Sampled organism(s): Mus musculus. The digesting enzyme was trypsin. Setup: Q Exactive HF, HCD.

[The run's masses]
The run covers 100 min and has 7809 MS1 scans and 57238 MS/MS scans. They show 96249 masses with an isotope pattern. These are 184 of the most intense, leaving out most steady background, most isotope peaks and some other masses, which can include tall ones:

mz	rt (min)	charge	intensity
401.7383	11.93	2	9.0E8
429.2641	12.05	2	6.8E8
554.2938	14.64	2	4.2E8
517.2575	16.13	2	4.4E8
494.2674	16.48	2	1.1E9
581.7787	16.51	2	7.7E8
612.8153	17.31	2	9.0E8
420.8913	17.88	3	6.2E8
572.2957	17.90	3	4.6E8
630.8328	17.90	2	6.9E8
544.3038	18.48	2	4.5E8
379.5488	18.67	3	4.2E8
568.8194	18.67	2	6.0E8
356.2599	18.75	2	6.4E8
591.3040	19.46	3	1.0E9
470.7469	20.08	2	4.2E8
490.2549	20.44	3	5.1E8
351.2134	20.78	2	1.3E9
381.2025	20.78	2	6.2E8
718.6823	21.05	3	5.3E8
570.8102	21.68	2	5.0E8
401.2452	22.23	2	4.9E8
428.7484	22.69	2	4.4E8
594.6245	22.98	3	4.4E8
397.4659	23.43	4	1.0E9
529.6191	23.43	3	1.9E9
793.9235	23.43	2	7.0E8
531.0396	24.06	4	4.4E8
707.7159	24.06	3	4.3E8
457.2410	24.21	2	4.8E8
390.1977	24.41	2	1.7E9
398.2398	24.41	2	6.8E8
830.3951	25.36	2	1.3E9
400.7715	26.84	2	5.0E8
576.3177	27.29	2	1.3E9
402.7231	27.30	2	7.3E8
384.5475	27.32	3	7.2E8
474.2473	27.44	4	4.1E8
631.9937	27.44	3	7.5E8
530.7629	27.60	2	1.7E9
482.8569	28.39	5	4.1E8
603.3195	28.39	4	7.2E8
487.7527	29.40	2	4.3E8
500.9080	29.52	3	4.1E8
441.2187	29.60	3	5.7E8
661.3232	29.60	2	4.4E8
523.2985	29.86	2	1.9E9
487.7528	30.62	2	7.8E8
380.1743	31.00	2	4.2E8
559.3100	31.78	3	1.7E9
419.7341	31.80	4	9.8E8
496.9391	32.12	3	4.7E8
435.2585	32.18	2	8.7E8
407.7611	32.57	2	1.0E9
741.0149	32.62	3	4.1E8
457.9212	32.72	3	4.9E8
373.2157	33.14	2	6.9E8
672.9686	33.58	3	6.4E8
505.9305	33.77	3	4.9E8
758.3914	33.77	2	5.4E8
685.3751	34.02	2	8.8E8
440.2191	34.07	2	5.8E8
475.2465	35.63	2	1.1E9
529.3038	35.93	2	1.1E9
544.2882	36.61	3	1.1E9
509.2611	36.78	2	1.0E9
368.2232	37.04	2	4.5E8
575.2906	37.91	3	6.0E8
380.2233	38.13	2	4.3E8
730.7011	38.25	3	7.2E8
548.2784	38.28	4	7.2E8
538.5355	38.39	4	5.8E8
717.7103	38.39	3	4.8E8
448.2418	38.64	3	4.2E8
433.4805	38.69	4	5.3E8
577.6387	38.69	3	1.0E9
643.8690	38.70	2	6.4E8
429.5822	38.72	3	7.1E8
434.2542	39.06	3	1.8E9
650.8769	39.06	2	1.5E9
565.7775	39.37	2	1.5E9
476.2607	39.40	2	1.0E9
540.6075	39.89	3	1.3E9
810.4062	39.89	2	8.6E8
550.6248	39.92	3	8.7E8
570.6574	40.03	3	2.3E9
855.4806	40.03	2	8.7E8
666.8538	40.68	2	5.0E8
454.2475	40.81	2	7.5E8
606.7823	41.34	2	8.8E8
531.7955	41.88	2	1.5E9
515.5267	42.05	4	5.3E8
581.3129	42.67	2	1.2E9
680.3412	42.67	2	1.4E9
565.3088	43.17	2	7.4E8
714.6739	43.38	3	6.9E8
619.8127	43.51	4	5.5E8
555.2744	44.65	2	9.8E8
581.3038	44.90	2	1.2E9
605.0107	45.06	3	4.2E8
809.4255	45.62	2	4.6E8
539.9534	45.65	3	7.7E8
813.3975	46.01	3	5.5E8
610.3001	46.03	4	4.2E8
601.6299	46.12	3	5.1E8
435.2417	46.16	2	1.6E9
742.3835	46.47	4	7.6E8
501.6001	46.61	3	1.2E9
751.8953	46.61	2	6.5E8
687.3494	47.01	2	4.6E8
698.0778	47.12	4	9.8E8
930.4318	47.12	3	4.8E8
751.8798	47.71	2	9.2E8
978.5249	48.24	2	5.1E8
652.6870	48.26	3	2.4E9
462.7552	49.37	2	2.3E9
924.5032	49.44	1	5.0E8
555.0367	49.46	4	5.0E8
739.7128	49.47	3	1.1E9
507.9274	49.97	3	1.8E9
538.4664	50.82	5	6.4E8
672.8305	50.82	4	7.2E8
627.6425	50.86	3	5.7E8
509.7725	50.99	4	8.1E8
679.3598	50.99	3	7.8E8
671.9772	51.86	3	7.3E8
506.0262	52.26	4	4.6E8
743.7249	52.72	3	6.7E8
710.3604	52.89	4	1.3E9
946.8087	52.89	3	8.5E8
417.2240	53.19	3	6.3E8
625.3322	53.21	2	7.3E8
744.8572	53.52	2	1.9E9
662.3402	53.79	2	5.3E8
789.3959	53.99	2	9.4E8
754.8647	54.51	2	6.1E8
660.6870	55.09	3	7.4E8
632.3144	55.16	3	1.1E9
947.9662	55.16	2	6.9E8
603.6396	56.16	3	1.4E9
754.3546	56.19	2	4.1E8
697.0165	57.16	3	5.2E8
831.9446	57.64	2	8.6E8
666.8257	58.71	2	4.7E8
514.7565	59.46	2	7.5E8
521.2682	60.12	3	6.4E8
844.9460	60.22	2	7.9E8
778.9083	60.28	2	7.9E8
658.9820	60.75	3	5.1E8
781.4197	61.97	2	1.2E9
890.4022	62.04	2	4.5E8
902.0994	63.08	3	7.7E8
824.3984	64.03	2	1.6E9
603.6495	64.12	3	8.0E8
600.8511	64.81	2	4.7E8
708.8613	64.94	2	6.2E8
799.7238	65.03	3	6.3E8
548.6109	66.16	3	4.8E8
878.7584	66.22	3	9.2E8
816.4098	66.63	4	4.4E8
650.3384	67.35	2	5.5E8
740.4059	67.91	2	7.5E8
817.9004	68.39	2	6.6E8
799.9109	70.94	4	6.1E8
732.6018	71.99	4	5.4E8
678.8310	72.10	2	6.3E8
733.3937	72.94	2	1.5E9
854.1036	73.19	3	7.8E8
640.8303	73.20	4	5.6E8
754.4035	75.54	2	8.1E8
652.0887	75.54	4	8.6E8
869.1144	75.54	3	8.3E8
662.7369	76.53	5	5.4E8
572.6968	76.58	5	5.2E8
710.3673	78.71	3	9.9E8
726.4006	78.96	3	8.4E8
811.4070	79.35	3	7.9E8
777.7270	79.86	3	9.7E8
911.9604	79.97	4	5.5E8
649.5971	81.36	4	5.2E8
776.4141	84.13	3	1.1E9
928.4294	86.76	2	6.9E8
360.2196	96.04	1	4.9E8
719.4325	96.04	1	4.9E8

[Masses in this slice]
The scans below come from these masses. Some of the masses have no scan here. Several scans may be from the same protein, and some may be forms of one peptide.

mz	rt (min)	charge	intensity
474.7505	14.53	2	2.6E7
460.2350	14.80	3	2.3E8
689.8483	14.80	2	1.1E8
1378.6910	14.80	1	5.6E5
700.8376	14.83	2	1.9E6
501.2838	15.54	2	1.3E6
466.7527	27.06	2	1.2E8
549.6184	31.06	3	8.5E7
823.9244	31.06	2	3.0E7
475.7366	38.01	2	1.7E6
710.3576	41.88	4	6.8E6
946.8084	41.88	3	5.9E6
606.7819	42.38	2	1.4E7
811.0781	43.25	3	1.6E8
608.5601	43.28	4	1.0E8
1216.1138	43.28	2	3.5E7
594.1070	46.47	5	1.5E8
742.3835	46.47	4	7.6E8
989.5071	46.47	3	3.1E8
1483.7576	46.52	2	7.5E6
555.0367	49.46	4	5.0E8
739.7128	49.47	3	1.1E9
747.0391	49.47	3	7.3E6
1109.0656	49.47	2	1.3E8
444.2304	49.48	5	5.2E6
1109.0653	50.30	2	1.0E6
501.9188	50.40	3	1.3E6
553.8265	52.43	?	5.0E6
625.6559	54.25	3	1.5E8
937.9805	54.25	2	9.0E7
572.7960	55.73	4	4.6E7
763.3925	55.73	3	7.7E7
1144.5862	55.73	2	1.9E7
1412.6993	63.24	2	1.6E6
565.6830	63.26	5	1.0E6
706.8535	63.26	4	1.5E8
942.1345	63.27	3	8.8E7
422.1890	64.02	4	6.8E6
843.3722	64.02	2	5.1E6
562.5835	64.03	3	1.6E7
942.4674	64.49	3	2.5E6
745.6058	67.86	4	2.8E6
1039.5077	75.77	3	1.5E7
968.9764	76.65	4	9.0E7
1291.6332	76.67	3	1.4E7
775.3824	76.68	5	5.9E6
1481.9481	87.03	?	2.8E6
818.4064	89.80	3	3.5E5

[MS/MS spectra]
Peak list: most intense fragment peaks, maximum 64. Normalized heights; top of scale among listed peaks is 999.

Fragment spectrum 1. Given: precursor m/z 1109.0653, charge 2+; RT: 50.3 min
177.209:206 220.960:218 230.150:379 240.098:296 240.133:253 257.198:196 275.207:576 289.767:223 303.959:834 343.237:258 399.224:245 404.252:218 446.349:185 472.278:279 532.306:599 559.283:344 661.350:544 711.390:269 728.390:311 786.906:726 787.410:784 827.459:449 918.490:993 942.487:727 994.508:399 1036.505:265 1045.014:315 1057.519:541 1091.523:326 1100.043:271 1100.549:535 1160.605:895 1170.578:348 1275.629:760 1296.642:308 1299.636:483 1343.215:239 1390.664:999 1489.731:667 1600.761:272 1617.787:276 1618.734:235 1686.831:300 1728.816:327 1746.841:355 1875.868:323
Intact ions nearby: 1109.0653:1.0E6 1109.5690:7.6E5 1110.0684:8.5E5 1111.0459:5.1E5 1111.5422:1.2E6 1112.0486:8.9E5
Likeliest peptide: TKLEQQVDDLEGSLEQEKK [99%]
Protein: Myosin-4 (Myh4, Q5SX39) (or a close relative)
Ion assignments: b2 at 230.15, y2-H2O at 257.20, y2 at 275.21, b3 at 343.24, y3 at 404.25, b4 at 472.28, y4 at 532.31, y5 at 661.35, b6 at 728.39, b7 at 827.46, y8 at 918.49, b8 at 942.49, y17++ at 994.51, b9 at 1057.52, parent-H2O++ at 1100.04, parent-NH3++ at 1100.55, y10 at 1160.61, b10 at 1170.58, y11 at 1275.63, b11 at 1299.64, y12 at 1390.66, y13 at 1489.73, y14-NH3 at 1600.76, y14 at 1617.79, y15-NH3 at 1728.82

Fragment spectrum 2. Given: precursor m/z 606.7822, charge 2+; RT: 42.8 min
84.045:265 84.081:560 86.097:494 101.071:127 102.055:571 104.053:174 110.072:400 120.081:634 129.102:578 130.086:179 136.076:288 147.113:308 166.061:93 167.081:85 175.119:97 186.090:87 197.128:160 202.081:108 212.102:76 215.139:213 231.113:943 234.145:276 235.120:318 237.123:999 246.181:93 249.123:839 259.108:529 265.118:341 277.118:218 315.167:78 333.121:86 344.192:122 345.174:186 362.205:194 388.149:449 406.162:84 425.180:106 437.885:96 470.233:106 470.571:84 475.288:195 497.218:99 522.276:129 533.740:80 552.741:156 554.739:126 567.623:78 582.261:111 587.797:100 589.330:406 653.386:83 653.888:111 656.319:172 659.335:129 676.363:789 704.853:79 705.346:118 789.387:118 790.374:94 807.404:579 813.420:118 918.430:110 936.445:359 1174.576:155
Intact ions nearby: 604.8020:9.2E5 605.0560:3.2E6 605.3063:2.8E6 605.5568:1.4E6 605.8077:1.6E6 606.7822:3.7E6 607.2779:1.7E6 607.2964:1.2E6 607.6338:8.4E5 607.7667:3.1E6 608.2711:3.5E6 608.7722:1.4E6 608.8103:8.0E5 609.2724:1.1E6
Likeliest peptide: EFEMSNLQSK [99%]
Protein: Myosin-4 (Myh4, Q5SX39) (or a close relative)
Ion assignments: imm(E-H2O) at 84.05, imm(K-NH3) at 84.08, imm(L/I) at 86.10, imm(Q) at 101.07, a1 at 102.06, imm(M) at 104.05, imm(F) at 120.08, y1-H2O at 129.10, y1-NH3 at 130.09, y1 at 147.11, int SN at 202.08, y2 at 234.15, a2 at 249.12, b2-H2O at 259.11, b2 at 277.12, int SNL at 315.17, int MSN at 333.12, y3-H2O at 344.19, y3-NH3 at 345.17, y3 at 362.21, b3-H2O at 388.15, b3 at 406.16, y4 at 475.29, y5 at 589.33, y6-NH3 at 659.34, y6 at 676.36, y7-H2O at 789.39, y7-NH3 at 790.37, y7 at 807.40, y8-H2O at 918.43, y8 at 936.45

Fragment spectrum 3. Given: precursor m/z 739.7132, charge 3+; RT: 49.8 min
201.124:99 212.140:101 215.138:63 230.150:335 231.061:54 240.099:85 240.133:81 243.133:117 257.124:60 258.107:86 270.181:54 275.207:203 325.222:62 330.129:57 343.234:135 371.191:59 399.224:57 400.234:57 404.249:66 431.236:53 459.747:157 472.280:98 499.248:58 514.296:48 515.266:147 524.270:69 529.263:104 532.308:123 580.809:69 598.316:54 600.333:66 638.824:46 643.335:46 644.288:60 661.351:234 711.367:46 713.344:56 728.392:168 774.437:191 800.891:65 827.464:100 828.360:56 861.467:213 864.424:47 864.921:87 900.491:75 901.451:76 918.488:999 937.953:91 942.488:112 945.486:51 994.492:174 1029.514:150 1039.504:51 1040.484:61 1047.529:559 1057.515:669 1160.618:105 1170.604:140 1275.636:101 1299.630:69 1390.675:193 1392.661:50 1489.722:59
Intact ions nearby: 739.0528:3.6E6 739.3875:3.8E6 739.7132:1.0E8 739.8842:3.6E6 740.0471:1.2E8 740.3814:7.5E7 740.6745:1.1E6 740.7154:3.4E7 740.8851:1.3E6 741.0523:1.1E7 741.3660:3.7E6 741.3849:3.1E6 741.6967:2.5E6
Same neutral mass as scan 1, at another charge and at about the same time. Shared peaks include that scan's y4, y5, y8, y10, y11, y12, y13 and y17++.
Likeliest peptide: TKLEQQVDDLEGSLEQEKK [99%]
Protein: Myosin-4 (Myh4, Q5SX39) (or a close relative)
Ion assignments: int SL at 201.12, b2-H2O at 212.14, int LE-CO at 215.14, b2 at 230.15, int DD at 231.06, int EQ-H2O at 240.10, int LE at 243.13, int QQ at 257.12, int EQ at 258.11, y2 at 275.21, b3-H2O at 325.22, int VDD at 330.13, b3 at 343.23, int LEQ at 371.19, y3 at 404.25, y7++ at 431.24, y8++ at 459.75, b4 at 472.28, int LEQQ at 499.25, y4-H2O at 514.30, y9-H2O++ at 515.27, y9++ at 524.27, b9++ at 529.26, y4 at 532.31, y10++ at 580.81, b5 at 600.33, y5-H2O at 643.34, y5 at 661.35, b6-NH3 at 711.37, b13-H2O++ at 713.34, b6 at 728.39, y6 at 774.44, y14-NH3++ at 800.89, b7 at 827.46, y7 at 861.47, y15-H2O++ at 864.42, y15-NH3++ at 864.92, y8-NH3 at 901.45, y8 at 918.49, y16++ at 937.95, b8 at 942.49, y17++ at 994.49, y9-H2O at 1029.51, b9-H2O at 1039.50, b9-NH3 at 1040.48, y9 at 1047.53, b9 at 1057.52, y10 at 1160.62, b10 at 1170.60, y11 at 1275.64, b11 at 1299.63, y12 at 1390.68, y13 at 1489.72

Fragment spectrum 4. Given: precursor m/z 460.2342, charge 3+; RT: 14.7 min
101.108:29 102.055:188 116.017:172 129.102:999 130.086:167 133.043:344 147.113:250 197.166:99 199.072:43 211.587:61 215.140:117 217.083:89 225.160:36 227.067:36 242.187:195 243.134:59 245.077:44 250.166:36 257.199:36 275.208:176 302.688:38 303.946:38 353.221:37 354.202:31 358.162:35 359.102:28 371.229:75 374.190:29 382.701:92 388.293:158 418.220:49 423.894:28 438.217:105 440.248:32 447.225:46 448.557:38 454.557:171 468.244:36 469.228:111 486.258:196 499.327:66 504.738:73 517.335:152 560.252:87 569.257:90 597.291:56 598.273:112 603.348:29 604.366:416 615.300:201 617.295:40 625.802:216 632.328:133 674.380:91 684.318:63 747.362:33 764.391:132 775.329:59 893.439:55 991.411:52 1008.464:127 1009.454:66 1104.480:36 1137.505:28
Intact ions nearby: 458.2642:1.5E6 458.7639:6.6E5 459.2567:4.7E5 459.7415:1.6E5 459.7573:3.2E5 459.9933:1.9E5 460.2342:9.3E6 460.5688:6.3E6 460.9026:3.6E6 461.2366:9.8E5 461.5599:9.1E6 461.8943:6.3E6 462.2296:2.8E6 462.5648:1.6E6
Likeliest peptide: KLEDEC(cam)SELKK [99%]
Protein: Myosin-4 (Myh4, Q5SX39) (or a close relative)
Ion assignments: a1 at 101.11, imm(E) at 102.06, y1-H2O at 129.10, y1-NH3 at 130.09, imm(C(cam)) at 133.04, y1 at 147.11, int SE-H2O at 199.07, int LE-CO at 215.14, int SE at 217.08, b2-NH3 at 225.16, int ED-H2O at 227.07, b2 at 242.19, int LE at 243.13, int ED at 245.08, y4-H2O++ at 250.17, y2-H2O at 257.20, y2 at 275.21, y5++ at 302.69, b3-H2O at 353.22, b3-NH3 at 354.20, int LED at 358.16, b3 at 371.23, y6-NH3++ at 374.19, y6++ at 382.70, y3 at 388.29, y7-H2O++ at 438.22, y7++ at 447.23, parent-NH3+++ at 454.56, b4-H2O at 468.24, b4-NH3 at 469.23, b4 at 486.26, y4-H2O at 499.33, y8++ at 504.74, y4 at 517.34, y9-H2O++ at 560.25, y9++ at 569.26, b5-H2O at 597.29, b5-NH3 at 598.27, y5 at 604.37, b5 at 615.30, y10-NH3++ at 617.30, y10++ at 625.80, y6-NH3 at 747.36, y6 at 764.39, b6 at 775.33, y7 at 893.44, b8 at 991.41, y8 at 1008.46, b9 at 1104.48, y9 at 1137.51

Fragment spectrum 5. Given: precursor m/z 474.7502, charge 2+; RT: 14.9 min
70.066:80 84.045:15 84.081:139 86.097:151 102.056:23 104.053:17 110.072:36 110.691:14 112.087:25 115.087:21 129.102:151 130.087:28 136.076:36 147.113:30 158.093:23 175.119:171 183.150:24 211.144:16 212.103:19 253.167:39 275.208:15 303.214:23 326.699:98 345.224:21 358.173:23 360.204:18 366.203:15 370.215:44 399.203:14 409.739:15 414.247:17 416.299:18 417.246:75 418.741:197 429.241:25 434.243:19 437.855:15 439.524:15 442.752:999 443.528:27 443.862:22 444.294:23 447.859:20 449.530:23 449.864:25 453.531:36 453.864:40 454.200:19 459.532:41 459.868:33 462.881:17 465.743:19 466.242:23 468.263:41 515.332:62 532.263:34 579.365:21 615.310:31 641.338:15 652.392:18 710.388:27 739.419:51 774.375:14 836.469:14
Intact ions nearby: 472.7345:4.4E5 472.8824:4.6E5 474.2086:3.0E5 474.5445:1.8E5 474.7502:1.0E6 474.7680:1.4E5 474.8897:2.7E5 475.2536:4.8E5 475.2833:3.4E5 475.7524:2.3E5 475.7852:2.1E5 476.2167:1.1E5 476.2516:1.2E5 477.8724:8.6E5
Likeliest peptide: LRM(ox)DLER [40%]; else IRM(ox)DLER [40%]
Protein: Myosin-4 (Myh4, Q5SX39) (or a close relative), if the peptide is right
Ion assignments, taking the likeliest candidate: imm(E-H2O) at 84.05, imm(L/I) at 86.10, imm(E) at 102.06, imm(M) at 104.05, imm(R-NH3) at 112.09, y1-NH3 at 158.09, y1 at 175.12, b2-NH3 at 253.17, y3 at 417.25, parent-CH4SO++ at 442.75, parent-H2O++ at 465.74, parent-NH3++ at 466.24, b4 at 532.26, y5-CH4SO at 615.31, b6-CH4SO at 710.39, b6 at 774.38
Likely also present: IPSHAVVAR (2+), giving b2 at 211.14, y3 at 345.22, y4 at 444.29, y5 at 515.33, y6 at 652.39, y7 at 739.42, y8 at 836.47

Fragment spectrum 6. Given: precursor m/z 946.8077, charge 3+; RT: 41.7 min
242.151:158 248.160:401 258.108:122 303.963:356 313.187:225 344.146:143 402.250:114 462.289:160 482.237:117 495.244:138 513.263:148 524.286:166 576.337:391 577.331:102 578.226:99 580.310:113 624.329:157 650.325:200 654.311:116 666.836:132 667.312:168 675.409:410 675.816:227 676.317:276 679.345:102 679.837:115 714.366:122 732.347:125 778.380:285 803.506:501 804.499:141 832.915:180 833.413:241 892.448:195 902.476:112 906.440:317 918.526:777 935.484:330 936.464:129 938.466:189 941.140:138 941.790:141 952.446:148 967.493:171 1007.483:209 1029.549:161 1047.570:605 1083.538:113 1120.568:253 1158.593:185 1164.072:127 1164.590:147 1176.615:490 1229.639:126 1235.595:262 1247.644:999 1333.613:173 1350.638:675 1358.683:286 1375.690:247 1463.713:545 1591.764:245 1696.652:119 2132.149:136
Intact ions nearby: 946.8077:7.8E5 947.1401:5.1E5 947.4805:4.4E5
Likeliest peptide: ALQEAHQQTLDDLQAEEDKVNTLTK [99%]
Protein: Myosin-4 (Myh4, Q5SX39) (or a close relative)
Ion assignments: int LQ at 242.15, y2 at 248.16, int QE at 258.11, b3 at 313.19, int LDD at 344.15, y7++ at 402.25, y4 at 462.29, b9-H2O++ at 495.24, b5 at 513.26, y9++ at 524.29, y5 at 576.34, y11++ at 624.33, b6 at 650.33, b12-NH3++ at 667.31, y6 at 675.41, b12++ at 675.82, b12++ M+1 at 676.32, y12-H2O++ at 679.35, y12-NH3++ at 679.84, b13++ at 732.35, b7 at 778.38, y7 at 803.51, b8 at 906.44, y8 at 918.53, parent-NH3+++ at 941.14, b17-NH3++ at 952.45, b9 at 1007.48, y9-H2O at 1029.55, y9 at 1047.57, b10 at 1120.57, y10-H2O at 1158.59, y10 at 1176.62, y11-H2O at 1229.64, b11 at 1235.60, y11 at 1247.64, b12-NH3 at 1333.61, b12 at 1350.64, y12-NH3 at 1358.68, y12 at 1375.69, b13 at 1463.71, b14 at 1591.76

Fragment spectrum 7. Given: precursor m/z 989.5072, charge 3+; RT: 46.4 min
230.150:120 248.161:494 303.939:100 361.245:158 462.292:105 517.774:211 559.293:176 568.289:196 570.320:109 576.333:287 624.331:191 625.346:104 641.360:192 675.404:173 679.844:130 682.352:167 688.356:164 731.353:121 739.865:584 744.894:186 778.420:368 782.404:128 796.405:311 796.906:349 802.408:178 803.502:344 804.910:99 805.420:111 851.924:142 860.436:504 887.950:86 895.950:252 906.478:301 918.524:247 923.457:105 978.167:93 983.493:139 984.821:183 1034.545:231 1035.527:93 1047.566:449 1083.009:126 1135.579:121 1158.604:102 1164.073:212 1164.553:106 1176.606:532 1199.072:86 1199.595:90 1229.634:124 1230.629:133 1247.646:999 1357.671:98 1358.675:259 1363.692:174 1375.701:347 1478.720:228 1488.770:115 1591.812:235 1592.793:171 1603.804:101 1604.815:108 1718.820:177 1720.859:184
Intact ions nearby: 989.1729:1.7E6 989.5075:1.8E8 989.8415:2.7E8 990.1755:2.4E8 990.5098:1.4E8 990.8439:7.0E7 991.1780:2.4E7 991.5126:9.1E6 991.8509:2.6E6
Relative to scan 6, this peptide measures about 128.10 Da heavier. Recurring here: scan 6's y6, y7, y8, y9, y10, y11, y11++ and y12. Moved by the same mass: that scan's b5 to 641.36 (b6 here), b6 to 778.42 (b7 here), b7 to 906.48 (b8 here), b8 to 1034.55 (b9 here), b9 to 1135.58 (b10 here).
Likeliest peptide: KALQEAHQQTLDDLQAEEDKVNTLTK [99%]
Protein: Myosin-4 (Myh4, Q5SX39) (or a close relative)
Ion assignments: y2-H2O at 230.15, y2 at 248.16, y3 at 361.25, y4 at 462.29, b9++ at 517.77, b10-H2O++ at 559.29, b10++ at 568.29, b5 at 570.32, y5 at 576.33, y11++ at 624.33, b6 at 641.36, y6 at 675.40, y12-NH3++ at 679.84, b12++ at 682.35, y12++ at 688.36, b13-NH3++ at 731.35, b13++ at 739.87, y13++ at 744.89, b7 at 778.42, b14++ at 796.41, b14++ M+1 at 796.91, y14++ at 802.41, y7 at 803.50, b15-NH3++ at 851.92, b15++ at 860.44, b16++ at 895.95, b8 at 906.48, y8 at 918.52, parent-H2O+++ at 983.49, b9 at 1034.55, y9 at 1047.57, b10 at 1135.58, y10-H2O at 1158.60, y10 at 1176.61, y11-H2O at 1229.63, y11-NH3 at 1230.63, y11 at 1247.65, y12-NH3 at 1358.68, b12 at 1363.69, y12 at 1375.70, b13 at 1478.72, y13 at 1488.77, b14 at 1591.81, y14 at 1603.80, y14 M+1 at 1604.82, y15 at 1718.82

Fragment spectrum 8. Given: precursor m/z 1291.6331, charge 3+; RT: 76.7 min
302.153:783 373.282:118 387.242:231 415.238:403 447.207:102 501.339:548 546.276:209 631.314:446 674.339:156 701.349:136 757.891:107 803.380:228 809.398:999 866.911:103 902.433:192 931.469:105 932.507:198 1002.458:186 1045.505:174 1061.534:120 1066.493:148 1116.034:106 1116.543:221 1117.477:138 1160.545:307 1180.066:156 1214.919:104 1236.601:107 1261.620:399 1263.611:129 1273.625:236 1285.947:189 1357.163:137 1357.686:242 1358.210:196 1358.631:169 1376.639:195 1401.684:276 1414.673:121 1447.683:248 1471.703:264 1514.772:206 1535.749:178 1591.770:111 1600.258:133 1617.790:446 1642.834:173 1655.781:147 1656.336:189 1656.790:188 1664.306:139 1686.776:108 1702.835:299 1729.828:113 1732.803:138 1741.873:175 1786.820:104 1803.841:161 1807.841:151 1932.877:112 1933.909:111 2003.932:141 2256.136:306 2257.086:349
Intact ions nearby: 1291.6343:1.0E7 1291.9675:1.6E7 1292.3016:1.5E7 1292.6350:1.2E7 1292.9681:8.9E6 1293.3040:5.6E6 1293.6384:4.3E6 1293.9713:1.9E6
Likeliest peptide: MVALMQEKNDLQLQVQAEADGLADAEERC(cam)DQLIK [99%]
Protein: Myosin-4 (Myh4, Q5SX39)
Ion assignments: b3 at 302.15, y3 at 373.28, a4 at 387.24, b4 at 415.24, y4 at 501.34, b5 at 546.28, y10++ at 631.31, b6 at 674.34, b12++ at 701.35, b13++ at 757.89, b7 at 803.38, y14++ at 809.40, y15++ at 866.91, y16++ at 902.43, b8 at 931.47, y7 at 932.51, y18++ at 1002.46, b9 at 1045.51, y8 at 1061.53, y19++ at 1066.49, y20++ at 1116.03, y20++ M+1 at 1116.54, b10 at 1160.55, y21++ at 1180.07, y22++ at 1236.60, y10 at 1261.62, b11 at 1273.63, parent-NH3+++ at 1285.95, y24++ at 1357.16, y11-H2O at 1358.63, y11 at 1376.64, b12 at 1401.68, y25++ at 1414.67, y12 at 1447.68, y26++ at 1471.70, b13 at 1514.77, y27++ at 1535.75, y28-NH3++ at 1591.77, y28++ at 1600.26, y14 at 1617.79, b14 at 1642.83, y29-NH3++ at 1655.78, y29++ at 1664.31, b30++ at 1686.78, y30++ at 1729.83, y15 at 1732.80, b15 at 1741.87, y16-NH3 at 1786.82, y16 at 1803.84, y17 at 1932.88, y18 at 2003.93, b20 at 2256.14

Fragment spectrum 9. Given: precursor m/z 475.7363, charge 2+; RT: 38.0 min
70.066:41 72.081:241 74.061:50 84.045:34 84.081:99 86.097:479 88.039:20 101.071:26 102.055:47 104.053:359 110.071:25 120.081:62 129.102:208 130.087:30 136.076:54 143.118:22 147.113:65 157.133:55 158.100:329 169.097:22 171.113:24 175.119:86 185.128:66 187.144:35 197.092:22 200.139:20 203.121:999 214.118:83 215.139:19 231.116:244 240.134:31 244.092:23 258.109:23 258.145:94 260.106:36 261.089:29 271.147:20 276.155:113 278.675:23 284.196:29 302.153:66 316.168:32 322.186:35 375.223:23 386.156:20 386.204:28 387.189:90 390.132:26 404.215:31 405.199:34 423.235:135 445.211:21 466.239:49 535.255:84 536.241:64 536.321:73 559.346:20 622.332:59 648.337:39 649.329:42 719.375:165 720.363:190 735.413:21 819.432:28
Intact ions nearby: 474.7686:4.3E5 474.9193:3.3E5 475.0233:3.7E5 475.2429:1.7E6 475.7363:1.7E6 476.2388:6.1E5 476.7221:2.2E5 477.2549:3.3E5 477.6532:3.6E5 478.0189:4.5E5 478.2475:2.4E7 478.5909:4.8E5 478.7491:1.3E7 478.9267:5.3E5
Likeliest peptide: MVALMQ(deam)EK [75%]
Protein: Myosin-4 (Myh4, Q5SX39) (or a close relative), if the peptide is right
Ion assignments: imm(V) at 72.08, imm(E-H2O) at 84.05, imm(K-NH3) at 84.08, imm(L/I) at 86.10, imm(E) at 102.06, imm(M) at 104.05, y1-H2O at 129.10, y1-NH3 at 130.09, int VA-CO at 143.12, y1 at 147.11, int AL-CO at 157.13, int VA at 171.11, int AL at 185.13, a2 at 203.12, b2 at 231.12, y2-H2O at 258.15, y4-NH3++ at 260.11, int MQ(deam) at 261.09, y2 at 276.16, int VAL at 284.20, b3 at 302.15, int ALM at 316.17, y3-H2O at 387.19, int MQ(deam)E at 390.13, y3 at 405.20, int ALMQ(deam) at 445.21, y4 at 536.24, y5 at 649.33, y6 at 720.36, y7 at 819.43

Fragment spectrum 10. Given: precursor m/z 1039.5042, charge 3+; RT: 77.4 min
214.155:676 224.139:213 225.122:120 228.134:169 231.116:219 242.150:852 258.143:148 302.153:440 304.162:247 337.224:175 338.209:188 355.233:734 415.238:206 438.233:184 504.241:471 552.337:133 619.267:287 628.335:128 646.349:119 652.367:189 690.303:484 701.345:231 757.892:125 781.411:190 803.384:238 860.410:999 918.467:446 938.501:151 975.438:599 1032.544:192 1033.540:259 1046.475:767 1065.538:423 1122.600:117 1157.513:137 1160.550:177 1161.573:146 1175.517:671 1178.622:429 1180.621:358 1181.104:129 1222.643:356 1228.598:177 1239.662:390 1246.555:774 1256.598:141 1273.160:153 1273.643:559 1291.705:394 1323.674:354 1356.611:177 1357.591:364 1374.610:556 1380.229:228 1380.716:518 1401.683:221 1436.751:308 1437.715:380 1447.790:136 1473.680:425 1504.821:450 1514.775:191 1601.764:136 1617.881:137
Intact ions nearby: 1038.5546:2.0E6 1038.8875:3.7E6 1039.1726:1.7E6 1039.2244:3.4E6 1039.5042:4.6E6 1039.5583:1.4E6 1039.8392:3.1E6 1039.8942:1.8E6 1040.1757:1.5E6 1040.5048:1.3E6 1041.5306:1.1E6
Likeliest peptide: MVALMQEKNDLQLQVQAEADGLADAEER isolated at M+1 [90%]
Protein: Myosin-4 (Myh4, Q5SX39)
Ion assignments: int LQ-CO at 214.16, int QV at 228.13, b2 at 231.12, int LQ at 242.15, int EK at 258.14, b3 at 302.15, y2 at 304.16, int LQL at 355.23, b4 at 415.24, y4 at 504.24, y5 at 619.27, y6 at 690.30, b12++ at 701.35, b13++ at 757.89, b7 at 803.38, y8 at 860.41, y9 at 975.44, y10 at 1046.48, y11-H2O at 1157.51, b10 at 1160.55, y11 at 1175.52, y12 at 1246.56, b11-NH3 at 1256.60, y13-H2O at 1356.61, y13-NH3 at 1357.59, y13 at 1374.61, b12 at 1401.68, y14 at 1473.68, b13 at 1514.78

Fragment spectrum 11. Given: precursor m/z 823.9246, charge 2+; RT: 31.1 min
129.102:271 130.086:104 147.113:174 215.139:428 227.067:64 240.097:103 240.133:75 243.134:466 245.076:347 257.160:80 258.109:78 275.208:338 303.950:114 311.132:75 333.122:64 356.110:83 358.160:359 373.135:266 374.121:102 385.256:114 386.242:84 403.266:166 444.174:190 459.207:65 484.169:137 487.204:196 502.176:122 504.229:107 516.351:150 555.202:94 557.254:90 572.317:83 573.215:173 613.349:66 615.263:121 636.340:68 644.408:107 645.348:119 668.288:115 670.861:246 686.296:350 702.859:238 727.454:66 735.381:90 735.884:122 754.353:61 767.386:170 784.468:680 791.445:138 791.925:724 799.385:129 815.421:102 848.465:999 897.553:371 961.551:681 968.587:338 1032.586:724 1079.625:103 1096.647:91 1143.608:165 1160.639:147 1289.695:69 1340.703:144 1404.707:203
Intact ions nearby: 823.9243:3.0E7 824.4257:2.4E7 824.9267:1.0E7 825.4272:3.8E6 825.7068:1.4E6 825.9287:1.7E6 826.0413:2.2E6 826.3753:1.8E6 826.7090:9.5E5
Likeliest peptide: IEDEQALGM(ox)QLQKK [99%]
Protein: Myosin-4 (Myh4, Q5SX39) (or a close relative)
Ion assignments: y1-H2O at 129.10, y1-NH3 at 130.09, y1 at 147.11, a2 at 215.14, int ED-H2O at 227.07, int EQ-H2O at 240.10, b2 at 243.13, int ED at 245.08, int QK at 257.16, int EQ at 258.11, y2 at 275.21, int GM(ox)Q at 333.12, int EDE-H2O at 356.11, b3 at 358.16, int DEQ at 373.14, int EDE at 374.12, y3-H2O at 385.26, y3-NH3 at 386.24, y3 at 403.27, int DEQA at 444.17, a4 at 459.21, b4 at 487.20, int EDEQ at 502.18, y4 at 516.35, y10-NH3++ at 572.32, y11-CH4SO++ at 613.35, b5 at 615.26, y11-H2O++ at 636.34, y5 at 644.41, y11++ at 645.35, b6-H2O at 668.29, y12-CH4SO++ at 670.86, b6 at 686.30, y12++ at 702.86, y13-CH4SO++ at 735.38, y13-CH4SO++ M+1 at 735.88, y13++ at 767.39, y7-CH4SO at 784.47, y6 at 791.45, parent-CH4SO++ at 791.93, b7 at 799.39, y7 at 848.47, y8-CH4SO at 897.55, y8 at 961.55, y9-CH4SO at 968.59, y9 at 1032.59, y10-CH4SO at 1096.65, y10 at 1160.64, y11 at 1289.70, y12 at 1404.71

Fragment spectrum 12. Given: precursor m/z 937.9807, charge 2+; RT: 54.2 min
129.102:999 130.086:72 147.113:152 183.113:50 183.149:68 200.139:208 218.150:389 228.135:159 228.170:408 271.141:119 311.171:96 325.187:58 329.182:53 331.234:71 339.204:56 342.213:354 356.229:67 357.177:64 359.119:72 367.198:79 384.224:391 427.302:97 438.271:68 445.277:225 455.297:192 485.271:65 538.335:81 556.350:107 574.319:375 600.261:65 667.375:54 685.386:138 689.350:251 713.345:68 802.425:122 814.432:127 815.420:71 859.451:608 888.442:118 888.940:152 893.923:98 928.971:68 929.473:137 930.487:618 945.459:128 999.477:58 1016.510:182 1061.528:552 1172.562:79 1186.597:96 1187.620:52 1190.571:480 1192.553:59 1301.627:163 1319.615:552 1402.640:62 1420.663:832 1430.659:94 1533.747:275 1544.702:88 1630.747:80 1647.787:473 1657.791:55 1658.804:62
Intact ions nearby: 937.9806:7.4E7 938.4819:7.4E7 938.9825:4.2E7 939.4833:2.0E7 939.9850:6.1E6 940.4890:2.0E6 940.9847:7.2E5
Likeliest peptide: VKNLTEEMAGLDENIAK [99%]
Protein: Myosin-4 (Myh4, Q5SX39) (or a close relative)
Ion assignments: y1-H2O at 129.10, y1-NH3 at 130.09, y1 at 147.11, y2-H2O at 200.14, y2 at 218.15, int NL at 228.14, b2 at 228.17, int NLT-H2O at 311.17, b3-NH3 at 325.19, int NLT at 329.18, y3 at 331.23, b3 at 342.21, int KNL at 356.23, int ENI at 357.18, int DEN at 359.12, a4 at 427.30, b4-NH3 at 438.27, y4 at 445.28, b4 at 455.30, b5-H2O at 538.34, b5 at 556.35, y5 at 574.32, b6-H2O at 667.38, b6 at 685.39, y6 at 689.35, y7 at 802.43, b7 at 814.43, y8 at 859.45, y16++ at 888.44, y16++ M+1 at 888.94, parent-H2O++ at 928.97, parent-NH3++ at 929.47, y9 at 930.49, b9-NH3 at 999.48, b9 at 1016.51, y10 at 1061.53, y11-H2O at 1172.56, y11 at 1190.57, b12 at 1301.63, y12 at 1319.62, y13-H2O at 1402.64, y13 at 1420.66, y14 at 1533.75, y15-NH3 at 1630.75, y15 at 1647.79, b15 at 1657.79, b15 M+1 at 1658.80

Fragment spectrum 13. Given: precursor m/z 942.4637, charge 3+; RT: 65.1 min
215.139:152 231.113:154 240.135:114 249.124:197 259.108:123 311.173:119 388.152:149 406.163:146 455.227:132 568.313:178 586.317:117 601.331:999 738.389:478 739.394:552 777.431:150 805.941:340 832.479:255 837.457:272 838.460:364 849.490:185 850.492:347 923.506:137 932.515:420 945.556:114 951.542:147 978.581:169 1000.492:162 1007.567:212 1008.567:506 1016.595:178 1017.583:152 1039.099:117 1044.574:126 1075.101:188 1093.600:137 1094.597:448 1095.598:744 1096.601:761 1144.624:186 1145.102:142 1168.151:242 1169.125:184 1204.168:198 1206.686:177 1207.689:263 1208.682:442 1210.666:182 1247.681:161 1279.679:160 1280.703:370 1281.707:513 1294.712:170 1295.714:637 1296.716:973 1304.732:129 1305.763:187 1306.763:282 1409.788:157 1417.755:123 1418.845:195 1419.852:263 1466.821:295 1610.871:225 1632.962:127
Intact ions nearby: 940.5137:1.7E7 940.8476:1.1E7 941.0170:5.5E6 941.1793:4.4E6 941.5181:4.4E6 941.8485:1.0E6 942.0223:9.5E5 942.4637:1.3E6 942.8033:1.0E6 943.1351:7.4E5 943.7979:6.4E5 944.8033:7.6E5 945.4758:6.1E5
Likeliest peptide: EFEMSNLQ(deam)SKIEDEQALGMQLQKK [45%]; else EFEMSN(deam)LQSKIEDEQALGMQLQKK [25%]; else EFEMSNLQSKIEDEQALGMQLQKK isolated at M+1 [5%]; else EFEMSNLQSKIEDEQ(deam)ALGMQLQKK [5%]
Protein: Myosin-4 (Myh4, Q5SX39) (or a close relative)
Ion assignments, taking the likeliest candidate: a2 at 249.12, b2-H2O at 259.11, b3-H2O at 388.15, b3 at 406.16, y7 at 832.48, y16++ at 923.51, y8 at 945.56, y9 at 1016.60, y18++ at 1044.57, y20++ at 1145.10

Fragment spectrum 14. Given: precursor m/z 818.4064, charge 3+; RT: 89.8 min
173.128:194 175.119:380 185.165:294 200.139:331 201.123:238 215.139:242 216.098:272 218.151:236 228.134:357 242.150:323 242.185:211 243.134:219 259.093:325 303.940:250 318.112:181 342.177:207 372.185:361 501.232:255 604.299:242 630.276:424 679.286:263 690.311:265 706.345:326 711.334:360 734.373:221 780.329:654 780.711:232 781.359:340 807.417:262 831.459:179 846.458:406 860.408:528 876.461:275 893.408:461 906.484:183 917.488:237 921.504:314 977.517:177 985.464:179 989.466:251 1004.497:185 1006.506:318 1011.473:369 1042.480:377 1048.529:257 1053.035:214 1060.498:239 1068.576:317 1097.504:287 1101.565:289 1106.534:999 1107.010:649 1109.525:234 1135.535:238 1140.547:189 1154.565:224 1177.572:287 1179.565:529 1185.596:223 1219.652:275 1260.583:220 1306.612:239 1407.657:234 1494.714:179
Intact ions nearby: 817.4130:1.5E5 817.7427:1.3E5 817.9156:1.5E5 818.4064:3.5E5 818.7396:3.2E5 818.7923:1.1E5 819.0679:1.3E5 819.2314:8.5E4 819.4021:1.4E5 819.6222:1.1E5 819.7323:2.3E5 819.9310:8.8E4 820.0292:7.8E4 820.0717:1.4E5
Likeliest peptide: IKELTERAEDEEEINAELTAK plus a sodium ion in place of a proton (+21.982 Da), site not determined [30%]
Protein: Myosin-4 (Myh4, Q5SX39), if the peptide is right
Ion assignments: y2-H2O at 200.14, y2-NH3 at 201.12, y2 at 218.15, b2 at 242.19, b10++ at 604.30, y20+++ at 780.71, y14++ at 781.36, y17++ at 985.46, b17++ at 1011.47, y19-H2O++ at 1097.50, y19++ at 1106.53, b19-H2O++ at 1109.53

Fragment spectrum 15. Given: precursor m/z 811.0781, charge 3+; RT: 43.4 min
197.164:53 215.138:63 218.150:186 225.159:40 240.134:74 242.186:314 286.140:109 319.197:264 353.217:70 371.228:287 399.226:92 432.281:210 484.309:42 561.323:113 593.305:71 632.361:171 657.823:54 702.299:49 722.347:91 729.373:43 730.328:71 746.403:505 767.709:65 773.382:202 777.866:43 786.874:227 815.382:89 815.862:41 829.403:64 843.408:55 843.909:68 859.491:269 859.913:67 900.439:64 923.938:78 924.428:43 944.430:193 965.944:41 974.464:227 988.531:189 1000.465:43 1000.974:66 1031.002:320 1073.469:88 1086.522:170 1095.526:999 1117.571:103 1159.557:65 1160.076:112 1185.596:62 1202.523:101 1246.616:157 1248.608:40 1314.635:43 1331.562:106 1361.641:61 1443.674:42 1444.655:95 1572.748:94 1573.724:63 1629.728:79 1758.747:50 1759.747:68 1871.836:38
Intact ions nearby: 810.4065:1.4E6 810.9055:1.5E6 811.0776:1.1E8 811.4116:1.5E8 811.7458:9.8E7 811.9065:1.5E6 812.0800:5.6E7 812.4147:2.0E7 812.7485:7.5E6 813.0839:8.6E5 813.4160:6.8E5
Likeliest peptide: IKELTERAEDEEEINAELTAK [99%]
Protein: Myosin-4 (Myh4, Q5SX39)
Ion assignments: int LT at 215.14, y2 at 218.15, b2-NH3 at 225.16, b2 at 242.19, y3 at 319.20, b3-H2O at 353.22, b3 at 371.23, y4 at 432.28, b4 at 484.31, y5 at 561.32, b10++ at 593.31, y6 at 632.36, b11++ at 657.82, b12++ at 722.35, y7-NH3 at 729.37, y7 at 746.40, y20+++ at 773.38, b13-H2O++ at 777.87, b13++ at 786.87, b14++ at 843.41, b14++ M+1 at 843.91, y8 at 859.49, b15++ at 900.44, y16++ at 923.94, y17-NH3++ at 965.94, y17++ at 974.46, y9 at 988.53, b17++ at 1000.47, b17++ M+1 at 1000.97, y18++ at 1031.00, y19-H2O++ at 1086.52, y19++ at 1095.53, y10 at 1117.57, y20++ at 1159.56, b10 at 1185.60, y11 at 1246.62, b11 at 1314.64, y12 at 1361.64, b12 at 1443.67, b13 at 1572.75

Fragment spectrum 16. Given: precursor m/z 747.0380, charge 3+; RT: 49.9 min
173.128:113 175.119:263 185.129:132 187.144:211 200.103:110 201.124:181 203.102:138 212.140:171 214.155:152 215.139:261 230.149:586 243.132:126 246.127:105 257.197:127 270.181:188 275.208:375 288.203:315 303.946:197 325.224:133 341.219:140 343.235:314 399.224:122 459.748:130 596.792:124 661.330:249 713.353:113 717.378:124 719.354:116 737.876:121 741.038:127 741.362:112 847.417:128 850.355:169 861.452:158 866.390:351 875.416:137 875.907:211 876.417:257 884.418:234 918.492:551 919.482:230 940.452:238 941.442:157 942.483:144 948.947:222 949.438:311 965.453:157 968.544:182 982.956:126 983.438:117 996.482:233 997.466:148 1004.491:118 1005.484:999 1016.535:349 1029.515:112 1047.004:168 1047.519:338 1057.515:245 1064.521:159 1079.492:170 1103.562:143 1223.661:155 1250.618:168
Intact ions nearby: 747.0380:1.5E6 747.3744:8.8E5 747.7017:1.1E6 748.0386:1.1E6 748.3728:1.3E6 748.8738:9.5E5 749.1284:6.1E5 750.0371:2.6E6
Relative to scan 3, the neutral mass is about 21.97 Da heavier. The peaks in common include scan 3's b2, b3, b8, y2, y7, y8, y8++ and y9. Moved by the same mass, divided by the ion's charge: scan 3's b9 to 1079.49, y16++ to 948.95, y17++ to 1005.48.
Likeliest peptide: TKLEQQVDDLEGSLEQEKK and a sodium ion in place of a proton (+21.982 Da), position not fixed by the fragments [90%]
Protein: Myosin-4 (Myh4, Q5SX39) (or a close relative)
Ion assignments: int SL-CO at 173.13, int SL at 201.12, b2-H2O at 212.14, int LE-CO at 215.14, b2 at 230.15, int LE at 243.13, y2-H2O at 257.20, y2 at 275.21, b3-H2O at 325.22, b3 at 343.24, y8++ at 459.75, b10++ at 596.79, y18+++ at 713.35, parent-H2O+++ at 741.04, parent-NH3+++ at 741.36, y7 at 861.45, y15-H2O++ at 875.42, y15-NH3++ at 875.91, y15++ at 884.42, y8 at 918.49, b8 at 942.48, y16++ at 948.95, b17++ at 982.96, y17-H2O++ at 996.48, y17++ at 1005.48, y9-H2O at 1029.52, b18++ at 1047.00, y9 at 1047.52, b9 at 1079.49

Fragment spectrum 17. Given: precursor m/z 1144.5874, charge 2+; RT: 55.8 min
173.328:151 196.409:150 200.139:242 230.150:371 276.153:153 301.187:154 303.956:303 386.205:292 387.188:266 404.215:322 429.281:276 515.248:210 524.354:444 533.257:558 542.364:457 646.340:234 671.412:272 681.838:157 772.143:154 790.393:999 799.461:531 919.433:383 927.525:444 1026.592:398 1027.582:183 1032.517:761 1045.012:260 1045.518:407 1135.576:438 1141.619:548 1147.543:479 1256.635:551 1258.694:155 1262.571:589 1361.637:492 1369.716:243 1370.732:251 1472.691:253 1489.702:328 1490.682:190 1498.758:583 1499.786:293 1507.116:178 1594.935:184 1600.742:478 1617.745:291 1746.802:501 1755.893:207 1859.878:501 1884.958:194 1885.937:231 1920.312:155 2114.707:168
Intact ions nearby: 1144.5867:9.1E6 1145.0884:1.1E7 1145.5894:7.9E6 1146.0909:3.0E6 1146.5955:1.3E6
Likeliest peptide: AKTKLEQQVDDLEGSLEQEK [99%]
Protein: Myosin-4 (Myh4, Q5SX39) (or a close relative)
Ion assignments: b2 at 200.14, int KT at 230.15, y2 at 276.15, b3 at 301.19, y3-H2O at 386.21, y3-NH3 at 387.19, y3 at 404.22, b4 at 429.28, y4-H2O at 515.25, b5-H2O at 524.35, y4 at 533.26, b5 at 542.36, y5 at 646.34, b6 at 671.41, y7 at 790.39, b7 at 799.46, y8 at 919.43, b8 at 927.53, b9 at 1026.59, y9 at 1032.52, y18++ at 1045.01, y18++ M+1 at 1045.52, parent-H2O++ at 1135.58, b10 at 1141.62, y10 at 1147.54, b11 at 1256.64, y11 at 1262.57, y12 at 1361.64, b12 at 1369.72, y13-NH3 at 1472.69, y13 at 1489.70, b13 at 1498.76, y14-NH3 at 1600.74, y14 at 1617.75, y15 at 1746.80, b16 at 1755.89, y16 at 1859.88, b17 at 1884.96

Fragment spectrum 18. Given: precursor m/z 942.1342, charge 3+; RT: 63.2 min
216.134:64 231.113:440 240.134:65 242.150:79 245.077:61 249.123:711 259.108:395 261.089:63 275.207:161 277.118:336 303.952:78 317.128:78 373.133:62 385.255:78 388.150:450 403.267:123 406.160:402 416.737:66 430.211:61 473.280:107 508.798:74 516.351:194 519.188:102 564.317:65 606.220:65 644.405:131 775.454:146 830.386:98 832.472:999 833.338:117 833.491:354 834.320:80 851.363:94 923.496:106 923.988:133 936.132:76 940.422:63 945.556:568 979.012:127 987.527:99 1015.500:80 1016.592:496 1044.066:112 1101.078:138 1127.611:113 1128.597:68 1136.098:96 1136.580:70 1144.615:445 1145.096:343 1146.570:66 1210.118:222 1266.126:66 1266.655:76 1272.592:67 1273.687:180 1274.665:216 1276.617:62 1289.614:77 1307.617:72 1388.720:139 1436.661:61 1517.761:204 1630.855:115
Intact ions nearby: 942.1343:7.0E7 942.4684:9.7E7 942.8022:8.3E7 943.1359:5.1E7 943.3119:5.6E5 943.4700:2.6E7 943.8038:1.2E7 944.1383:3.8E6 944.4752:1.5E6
Against scan 11, this peptide measures about 1177.55 Da heavier. Shared peaks include that scan's y2, y3, y4 and y5.
Likeliest peptide: EFEMSNLQSKIEDEQALGMQLQKK [99%]
Protein: Myosin-4 (Myh4, Q5SX39) (or a close relative)
Ion assignments: int SK at 216.13, int LQ at 242.15, int ED at 245.08, a2 at 249.12, b2-H2O at 259.11, int EM at 261.09, y2 at 275.21, b2 at 277.12, int GMQ at 317.13, int DEQ at 373.13, y3-H2O at 385.26, b3-H2O at 388.15, y3 at 403.27, b3 at 406.16, y7++ at 416.74, int LGMQ at 430.21, y8++ at 473.28, y9++ at 508.80, y4 at 516.35, b4-H2O at 519.19, y10-NH3++ at 564.32, b5-H2O at 606.22, y5 at 644.41, y6 at 775.45, y7 at 832.47, b7-H2O at 833.34, b7-NH3 at 834.32, b7 at 851.36, y16++ at 923.50, parent-H2O+++ at 936.13, b16++ at 940.42, y8 at 945.56, y17-NH3++ at 979.01, y17++ at 987.53, y9 at 1016.59, y18++ at 1044.07, y19++ at 1101.08, y10-NH3 at 1127.61, y20-NH3++ at 1136.10, y20++ at 1144.62, y21++ at 1210.12, y22-NH3++ at 1266.13, y11 at 1273.69, y22++ at 1274.67, b11-H2O at 1289.61, b11 at 1307.62, y12 at 1388.72, b12 at 1436.66, y13 at 1517.76, y14 at 1630.86

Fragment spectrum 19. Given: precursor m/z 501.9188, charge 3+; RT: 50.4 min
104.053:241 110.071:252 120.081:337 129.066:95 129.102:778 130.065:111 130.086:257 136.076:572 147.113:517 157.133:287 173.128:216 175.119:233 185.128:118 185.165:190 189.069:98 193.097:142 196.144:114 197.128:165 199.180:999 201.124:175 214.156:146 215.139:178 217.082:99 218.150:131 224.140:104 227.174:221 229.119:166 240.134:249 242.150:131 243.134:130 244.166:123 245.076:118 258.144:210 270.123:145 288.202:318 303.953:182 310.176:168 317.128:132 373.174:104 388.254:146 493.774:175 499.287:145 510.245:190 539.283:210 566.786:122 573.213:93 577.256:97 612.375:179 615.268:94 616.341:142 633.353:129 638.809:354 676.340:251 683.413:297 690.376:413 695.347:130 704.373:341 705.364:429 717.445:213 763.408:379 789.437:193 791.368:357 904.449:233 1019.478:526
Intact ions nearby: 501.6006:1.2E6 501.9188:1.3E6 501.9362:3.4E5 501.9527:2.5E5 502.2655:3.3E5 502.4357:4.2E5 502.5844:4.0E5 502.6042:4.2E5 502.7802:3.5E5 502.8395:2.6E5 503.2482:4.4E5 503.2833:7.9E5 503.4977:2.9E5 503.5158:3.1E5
Likeliest peptide: IEDEQALGMQ(deam)LQK [50%]; else IEDEQALGMQLQK isolated at M+1 [15%]; else IEDEQ(deam)ALGMQLQK [5%]
Protein: Myosin-4 (Myh4, Q5SX39) (or a close relative), if the peptide is right
Ion assignments, taking the likeliest candidate: imm(M) at 104.05, y1-H2O at 129.10, y1-NH3 at 130.09, y1 at 147.11, a2 at 215.14, b2 at 243.13, y2-NH3 at 258.14, y3 at 388.25, y4-H2O at 499.29, b5 at 615.27, y6 at 705.36

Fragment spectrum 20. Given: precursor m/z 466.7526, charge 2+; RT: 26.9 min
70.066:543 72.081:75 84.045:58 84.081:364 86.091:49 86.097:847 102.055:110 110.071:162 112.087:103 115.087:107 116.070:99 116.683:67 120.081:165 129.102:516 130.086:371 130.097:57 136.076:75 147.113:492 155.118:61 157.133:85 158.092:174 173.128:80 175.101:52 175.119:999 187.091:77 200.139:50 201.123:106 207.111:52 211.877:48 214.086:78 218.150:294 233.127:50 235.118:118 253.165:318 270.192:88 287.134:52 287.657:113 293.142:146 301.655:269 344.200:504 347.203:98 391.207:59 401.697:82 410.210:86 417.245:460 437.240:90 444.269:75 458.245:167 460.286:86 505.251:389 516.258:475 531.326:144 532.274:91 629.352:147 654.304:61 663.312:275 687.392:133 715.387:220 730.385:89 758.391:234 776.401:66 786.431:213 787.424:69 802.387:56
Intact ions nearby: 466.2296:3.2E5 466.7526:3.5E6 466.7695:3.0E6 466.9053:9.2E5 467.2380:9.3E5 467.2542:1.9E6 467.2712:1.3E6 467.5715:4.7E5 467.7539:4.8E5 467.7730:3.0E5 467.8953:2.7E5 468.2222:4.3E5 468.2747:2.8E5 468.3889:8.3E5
Likeliest peptide: LRMDLER [50%]; else IRMDLER [50%]
Protein: Myosin-4 (Myh4, Q5SX39) (or a close relative)
Ion assignments, taking the likeliest candidate: imm(E-H2O) at 84.05, imm(L/I) at 86.10, imm(E) at 102.06, imm(R-NH3) at 112.09, y1-NH3 at 158.09, y1 at 175.12, b2-NH3 at 253.17, b2 at 270.19, y2-NH3 at 287.13, y6-NH3++ at 401.70, y6++ at 410.21, y3 at 417.25, b4 at 516.26, y4 at 532.27, y5 at 663.31, b6 at 758.39, y6-NH3 at 802.39

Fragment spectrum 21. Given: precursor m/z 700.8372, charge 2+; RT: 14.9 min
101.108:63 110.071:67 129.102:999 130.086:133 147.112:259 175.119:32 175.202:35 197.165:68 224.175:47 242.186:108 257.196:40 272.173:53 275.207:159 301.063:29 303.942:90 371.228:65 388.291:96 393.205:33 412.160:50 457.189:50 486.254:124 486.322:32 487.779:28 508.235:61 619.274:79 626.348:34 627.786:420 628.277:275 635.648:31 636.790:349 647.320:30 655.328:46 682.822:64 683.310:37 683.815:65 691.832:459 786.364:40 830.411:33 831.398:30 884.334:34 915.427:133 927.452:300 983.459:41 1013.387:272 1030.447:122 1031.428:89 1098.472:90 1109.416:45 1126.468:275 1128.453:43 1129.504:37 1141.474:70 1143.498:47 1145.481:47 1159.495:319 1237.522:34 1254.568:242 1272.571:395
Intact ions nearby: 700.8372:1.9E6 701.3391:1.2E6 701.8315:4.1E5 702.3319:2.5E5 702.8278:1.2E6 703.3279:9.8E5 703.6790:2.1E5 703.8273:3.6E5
Compared with scan 4, this peptide measures about 21.98 Da heavier. Recurring here: scan 4's b2, b3, b4, y1, y2 and y3. Moved by the same mass: that scan's b8 to 1013.39, b9 to 1126.47, y5 to 626.35, y7 to 915.43, y8 to 1030.45.
Likeliest peptide: KLEDEC(cam)SELKK and a sodium ion in place of a proton (+21.982 Da), position not fixed by the fragments [90%]
Protein: Myosin-4 (Myh4, Q5SX39) (or a close relative)
Ion assignments: a1 at 101.11, y1-H2O at 129.10, y1-NH3 at 130.09, y1 at 147.11, b2-H2O at 224.18, b2 at 242.19, y2-H2O at 257.20, y2 at 275.21, b3 at 371.23, y3 at 388.29, b4 at 486.25, b10-NH3++ at 619.27, y5 at 626.35, b10++ at 627.79, y10-NH3++ at 628.28, y10++ at 636.79, parent-H2O++ at 691.83, y7 at 915.43, b8 at 1013.39, y8 at 1030.45, a9 at 1098.47, b9 at 1126.47, y9-H2O at 1141.47, y9 at 1159.50, b10 at 1254.57, y10 at 1272.57

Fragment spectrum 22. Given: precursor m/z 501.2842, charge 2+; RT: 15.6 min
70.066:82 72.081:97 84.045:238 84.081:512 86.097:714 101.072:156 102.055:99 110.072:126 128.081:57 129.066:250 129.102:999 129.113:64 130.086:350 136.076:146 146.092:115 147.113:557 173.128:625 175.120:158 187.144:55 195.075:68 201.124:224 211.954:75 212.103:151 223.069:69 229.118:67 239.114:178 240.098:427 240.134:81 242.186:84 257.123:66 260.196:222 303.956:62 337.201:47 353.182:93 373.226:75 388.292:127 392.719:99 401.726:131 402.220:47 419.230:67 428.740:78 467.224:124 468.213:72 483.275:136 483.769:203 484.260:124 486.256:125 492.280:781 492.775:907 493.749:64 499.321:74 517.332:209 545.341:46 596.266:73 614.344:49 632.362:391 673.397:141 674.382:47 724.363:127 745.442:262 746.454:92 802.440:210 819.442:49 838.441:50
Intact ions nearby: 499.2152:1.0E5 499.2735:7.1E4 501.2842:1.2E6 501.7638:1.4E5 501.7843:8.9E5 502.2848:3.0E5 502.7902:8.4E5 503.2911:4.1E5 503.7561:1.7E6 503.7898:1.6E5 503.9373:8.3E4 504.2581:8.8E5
Likeliest peptide: QQLDEKLK [99%]
Protein: Myosin-4 (Myh4, Q5SX39) (or a close relative)
Ion assignments: imm(E-H2O) at 84.05, imm(K-NH3) at 84.08, imm(L/I) at 86.10, a1 at 101.07, imm(E) at 102.06, y1-H2O at 129.10, y1-NH3 at 130.09, y1 at 147.11, int LD-CO at 201.12, int LD at 229.12, b2-H2O at 239.11, b2-NH3 at 240.10, y2-H2O at 242.19, b2 at 257.12, y2 at 260.20, b3-NH3 at 353.18, y6++ at 373.23, y3 at 388.29, b7-H2O++ at 419.23, y7-NH3++ at 428.74, b4-H2O at 467.22, b4-NH3 at 468.21, int LDEK at 486.26, parent-H2O++ at 492.28, parent-NH3++ at 492.78, y4-H2O at 499.32, y4 at 517.33, b5-H2O at 596.27, y5-H2O at 614.34, y5 at 632.36, b6-H2O at 724.36, y6 at 745.44

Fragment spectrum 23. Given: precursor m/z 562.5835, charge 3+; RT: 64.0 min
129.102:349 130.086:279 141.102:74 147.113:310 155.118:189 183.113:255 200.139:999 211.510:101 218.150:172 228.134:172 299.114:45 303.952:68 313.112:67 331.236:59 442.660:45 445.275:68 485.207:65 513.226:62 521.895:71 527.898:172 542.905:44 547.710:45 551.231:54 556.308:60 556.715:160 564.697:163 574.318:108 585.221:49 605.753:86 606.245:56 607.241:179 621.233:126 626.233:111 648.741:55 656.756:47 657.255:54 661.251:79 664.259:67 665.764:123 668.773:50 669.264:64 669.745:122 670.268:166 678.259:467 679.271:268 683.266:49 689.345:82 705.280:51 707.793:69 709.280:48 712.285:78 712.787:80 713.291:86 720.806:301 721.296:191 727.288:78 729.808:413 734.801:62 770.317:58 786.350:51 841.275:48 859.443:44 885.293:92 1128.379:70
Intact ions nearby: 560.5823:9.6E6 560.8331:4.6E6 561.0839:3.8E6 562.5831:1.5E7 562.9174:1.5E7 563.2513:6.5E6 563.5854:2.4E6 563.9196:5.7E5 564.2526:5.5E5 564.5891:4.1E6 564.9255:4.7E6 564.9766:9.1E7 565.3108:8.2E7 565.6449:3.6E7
Relative to scan 12, this peptide measures about 189.22 Da lighter. Recurring here: scan 12's y1, y2, y3, y4, y5, y6 and y8.
Likeliest peptide: NLTEEMAGLDENIAK, carrying a calcium ion in place of two protons (+37.947 Da) at an undetermined site [90%]
Protein: Myosin-4 (Myh4, Q5SX39) (or a close relative)
Ion assignments: y1-H2O at 129.10, y1-NH3 at 130.09, y1 at 147.11, a2 at 200.14, y2 at 218.15, b2 at 228.13, y3 at 331.24, y4 at 445.28, y5-H2O at 556.31, y5 at 574.32, y6 at 689.35, y13-H2O++ at 720.81, y13-NH3++ at 721.30, y13++ at 729.81, y14++ at 786.35, y8 at 859.44

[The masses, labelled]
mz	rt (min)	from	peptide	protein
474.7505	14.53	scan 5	LRM(ox)DLER (only a guess)	Myh4 (or a close relative), if the peptide is right
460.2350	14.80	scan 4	KLEDEC(cam)SELKK	Myh4 (or a close relative)
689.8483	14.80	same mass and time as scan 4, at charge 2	KLEDEC(cam)SELKK	Myh4 (or a close relative)
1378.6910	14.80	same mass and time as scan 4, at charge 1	KLEDEC(cam)SELKK	Myh4 (or a close relative)
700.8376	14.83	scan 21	KLEDEC(cam)SELKK plus a sodium ion in place of a proton (+21.982 Da), site not determined	Myh4 (or a close relative)
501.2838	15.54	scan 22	QQLDEKLK	Myh4 (or a close relative)
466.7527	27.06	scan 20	LRMDLER (I or L uncertain)	Myh4 (or a close relative)
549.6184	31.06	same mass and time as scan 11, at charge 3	IEDEQALGM(ox)QLQKK	Myh4 (or a close relative)
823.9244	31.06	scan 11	IEDEQALGM(ox)QLQKK	Myh4 (or a close relative)
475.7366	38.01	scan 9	MVALMQ(deam)EK (uncertain)	Myh4 (or a close relative), if the peptide is right
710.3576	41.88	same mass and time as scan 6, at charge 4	ALQEAHQQTLDDLQAEEDKVNTLTK	Myh4 (or a close relative)
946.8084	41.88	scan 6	ALQEAHQQTLDDLQAEEDKVNTLTK	Myh4 (or a close relative)
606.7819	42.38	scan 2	EFEMSNLQSK	Myh4 (or a close relative)
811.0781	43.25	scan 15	IKELTERAEDEEEINAELTAK	Myh4
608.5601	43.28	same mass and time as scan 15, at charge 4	IKELTERAEDEEEINAELTAK	Myh4
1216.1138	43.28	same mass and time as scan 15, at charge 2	IKELTERAEDEEEINAELTAK	Myh4
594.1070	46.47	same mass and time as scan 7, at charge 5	KALQEAHQQTLDDLQAEEDKVNTLTK	Myh4 (or a close relative)
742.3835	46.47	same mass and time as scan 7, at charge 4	KALQEAHQQTLDDLQAEEDKVNTLTK	Myh4 (or a close relative)
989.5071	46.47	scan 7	KALQEAHQQTLDDLQAEEDKVNTLTK	Myh4 (or a close relative)
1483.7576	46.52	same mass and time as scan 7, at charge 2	KALQEAHQQTLDDLQAEEDKVNTLTK	Myh4 (or a close relative)
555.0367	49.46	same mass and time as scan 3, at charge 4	TKLEQQVDDLEGSLEQEKK	Myh4 (or a close relative)
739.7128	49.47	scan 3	TKLEQQVDDLEGSLEQEKK	Myh4 (or a close relative)
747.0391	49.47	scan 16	TKLEQQVDDLEGSLEQEKK plus a sodium ion in place of a proton (+21.982 Da), site not determined	Myh4 (or a close relative)
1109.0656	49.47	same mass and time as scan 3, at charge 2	TKLEQQVDDLEGSLEQEKK	Myh4 (or a close relative)
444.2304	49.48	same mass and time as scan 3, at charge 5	TKLEQQVDDLEGSLEQEKK	Myh4 (or a close relative)
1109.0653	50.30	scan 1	TKLEQQVDDLEGSLEQEKK	Myh4 (or a close relative)
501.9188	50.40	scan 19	IEDEQALGMQ(deam)LQK (only a guess)	Myh4 (or a close relative), if the peptide is right
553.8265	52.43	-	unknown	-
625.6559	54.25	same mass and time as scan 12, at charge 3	VKNLTEEMAGLDENIAK	Myh4 (or a close relative)
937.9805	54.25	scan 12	VKNLTEEMAGLDENIAK	Myh4 (or a close relative)
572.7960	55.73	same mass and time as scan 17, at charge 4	AKTKLEQQVDDLEGSLEQEK	Myh4 (or a close relative)
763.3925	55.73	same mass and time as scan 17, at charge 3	AKTKLEQQVDDLEGSLEQEK	Myh4 (or a close relative)
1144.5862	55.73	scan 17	AKTKLEQQVDDLEGSLEQEK	Myh4 (or a close relative)
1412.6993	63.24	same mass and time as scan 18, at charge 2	EFEMSNLQSKIEDEQALGMQLQKK	Myh4 (or a close relative)
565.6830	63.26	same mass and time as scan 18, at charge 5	EFEMSNLQSKIEDEQALGMQLQKK	Myh4 (or a close relative)
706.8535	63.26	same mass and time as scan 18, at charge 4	EFEMSNLQSKIEDEQALGMQLQKK	Myh4 (or a close relative)
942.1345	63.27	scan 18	EFEMSNLQSKIEDEQALGMQLQKK	Myh4 (or a close relative)
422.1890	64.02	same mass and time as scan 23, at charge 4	NLTEEMAGLDENIAK + a calcium ion in place of two protons (+37.947 Da) (site open)	Myh4 (or a close relative)
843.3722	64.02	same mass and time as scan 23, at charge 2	NLTEEMAGLDENIAK plus a calcium ion in place of two protons (+37.947 Da), site not determined	Myh4 (or a close relative)
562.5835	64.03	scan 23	NLTEEMAGLDENIAK and a calcium ion in place of two protons (+37.947 Da), position not fixed by the fragments	Myh4 (or a close relative)
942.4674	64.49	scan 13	EFEMSNLQ(deam)SKIEDEQALGMQLQKK (modification uncertain)	Myh4 (or a close relative)
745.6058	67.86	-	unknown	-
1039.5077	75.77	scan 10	MVALMQEKNDLQLQVQAEADGLADAEER isolated at M+1	Myh4
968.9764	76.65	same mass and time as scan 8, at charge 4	MVALMQEKNDLQLQVQAEADGLADAEERC(cam)DQLIK	Myh4
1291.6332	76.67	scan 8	MVALMQEKNDLQLQVQAEADGLADAEERC(cam)DQLIK	Myh4
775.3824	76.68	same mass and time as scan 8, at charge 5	MVALMQEKNDLQLQVQAEADGLADAEERC(cam)DQLIK	Myh4
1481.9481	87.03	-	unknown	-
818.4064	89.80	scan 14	IKELTERAEDEEEINAELTAK + a sodium ion in place of a proton (+21.982 Da) (site open) (only a guess)	Myh4, if the peptide is right

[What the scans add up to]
- Scans 1, 2, 3, 4, 6, 7, 8, 10, 11, 12, 13, 15, 16, 17, 18, 20, 21, 22 and 23: 15 peptides of Myosin-4 (Myh4, Q5SX39). These scans cover residues 881-914, 923-943, 946-956, 979-995, 1001-1054, 1078-1085 and 1088-1111 of its 1939 residues. 12 of the peptides could also come from a close relative. Scans 5, 9, 14 and 19 may belong here too.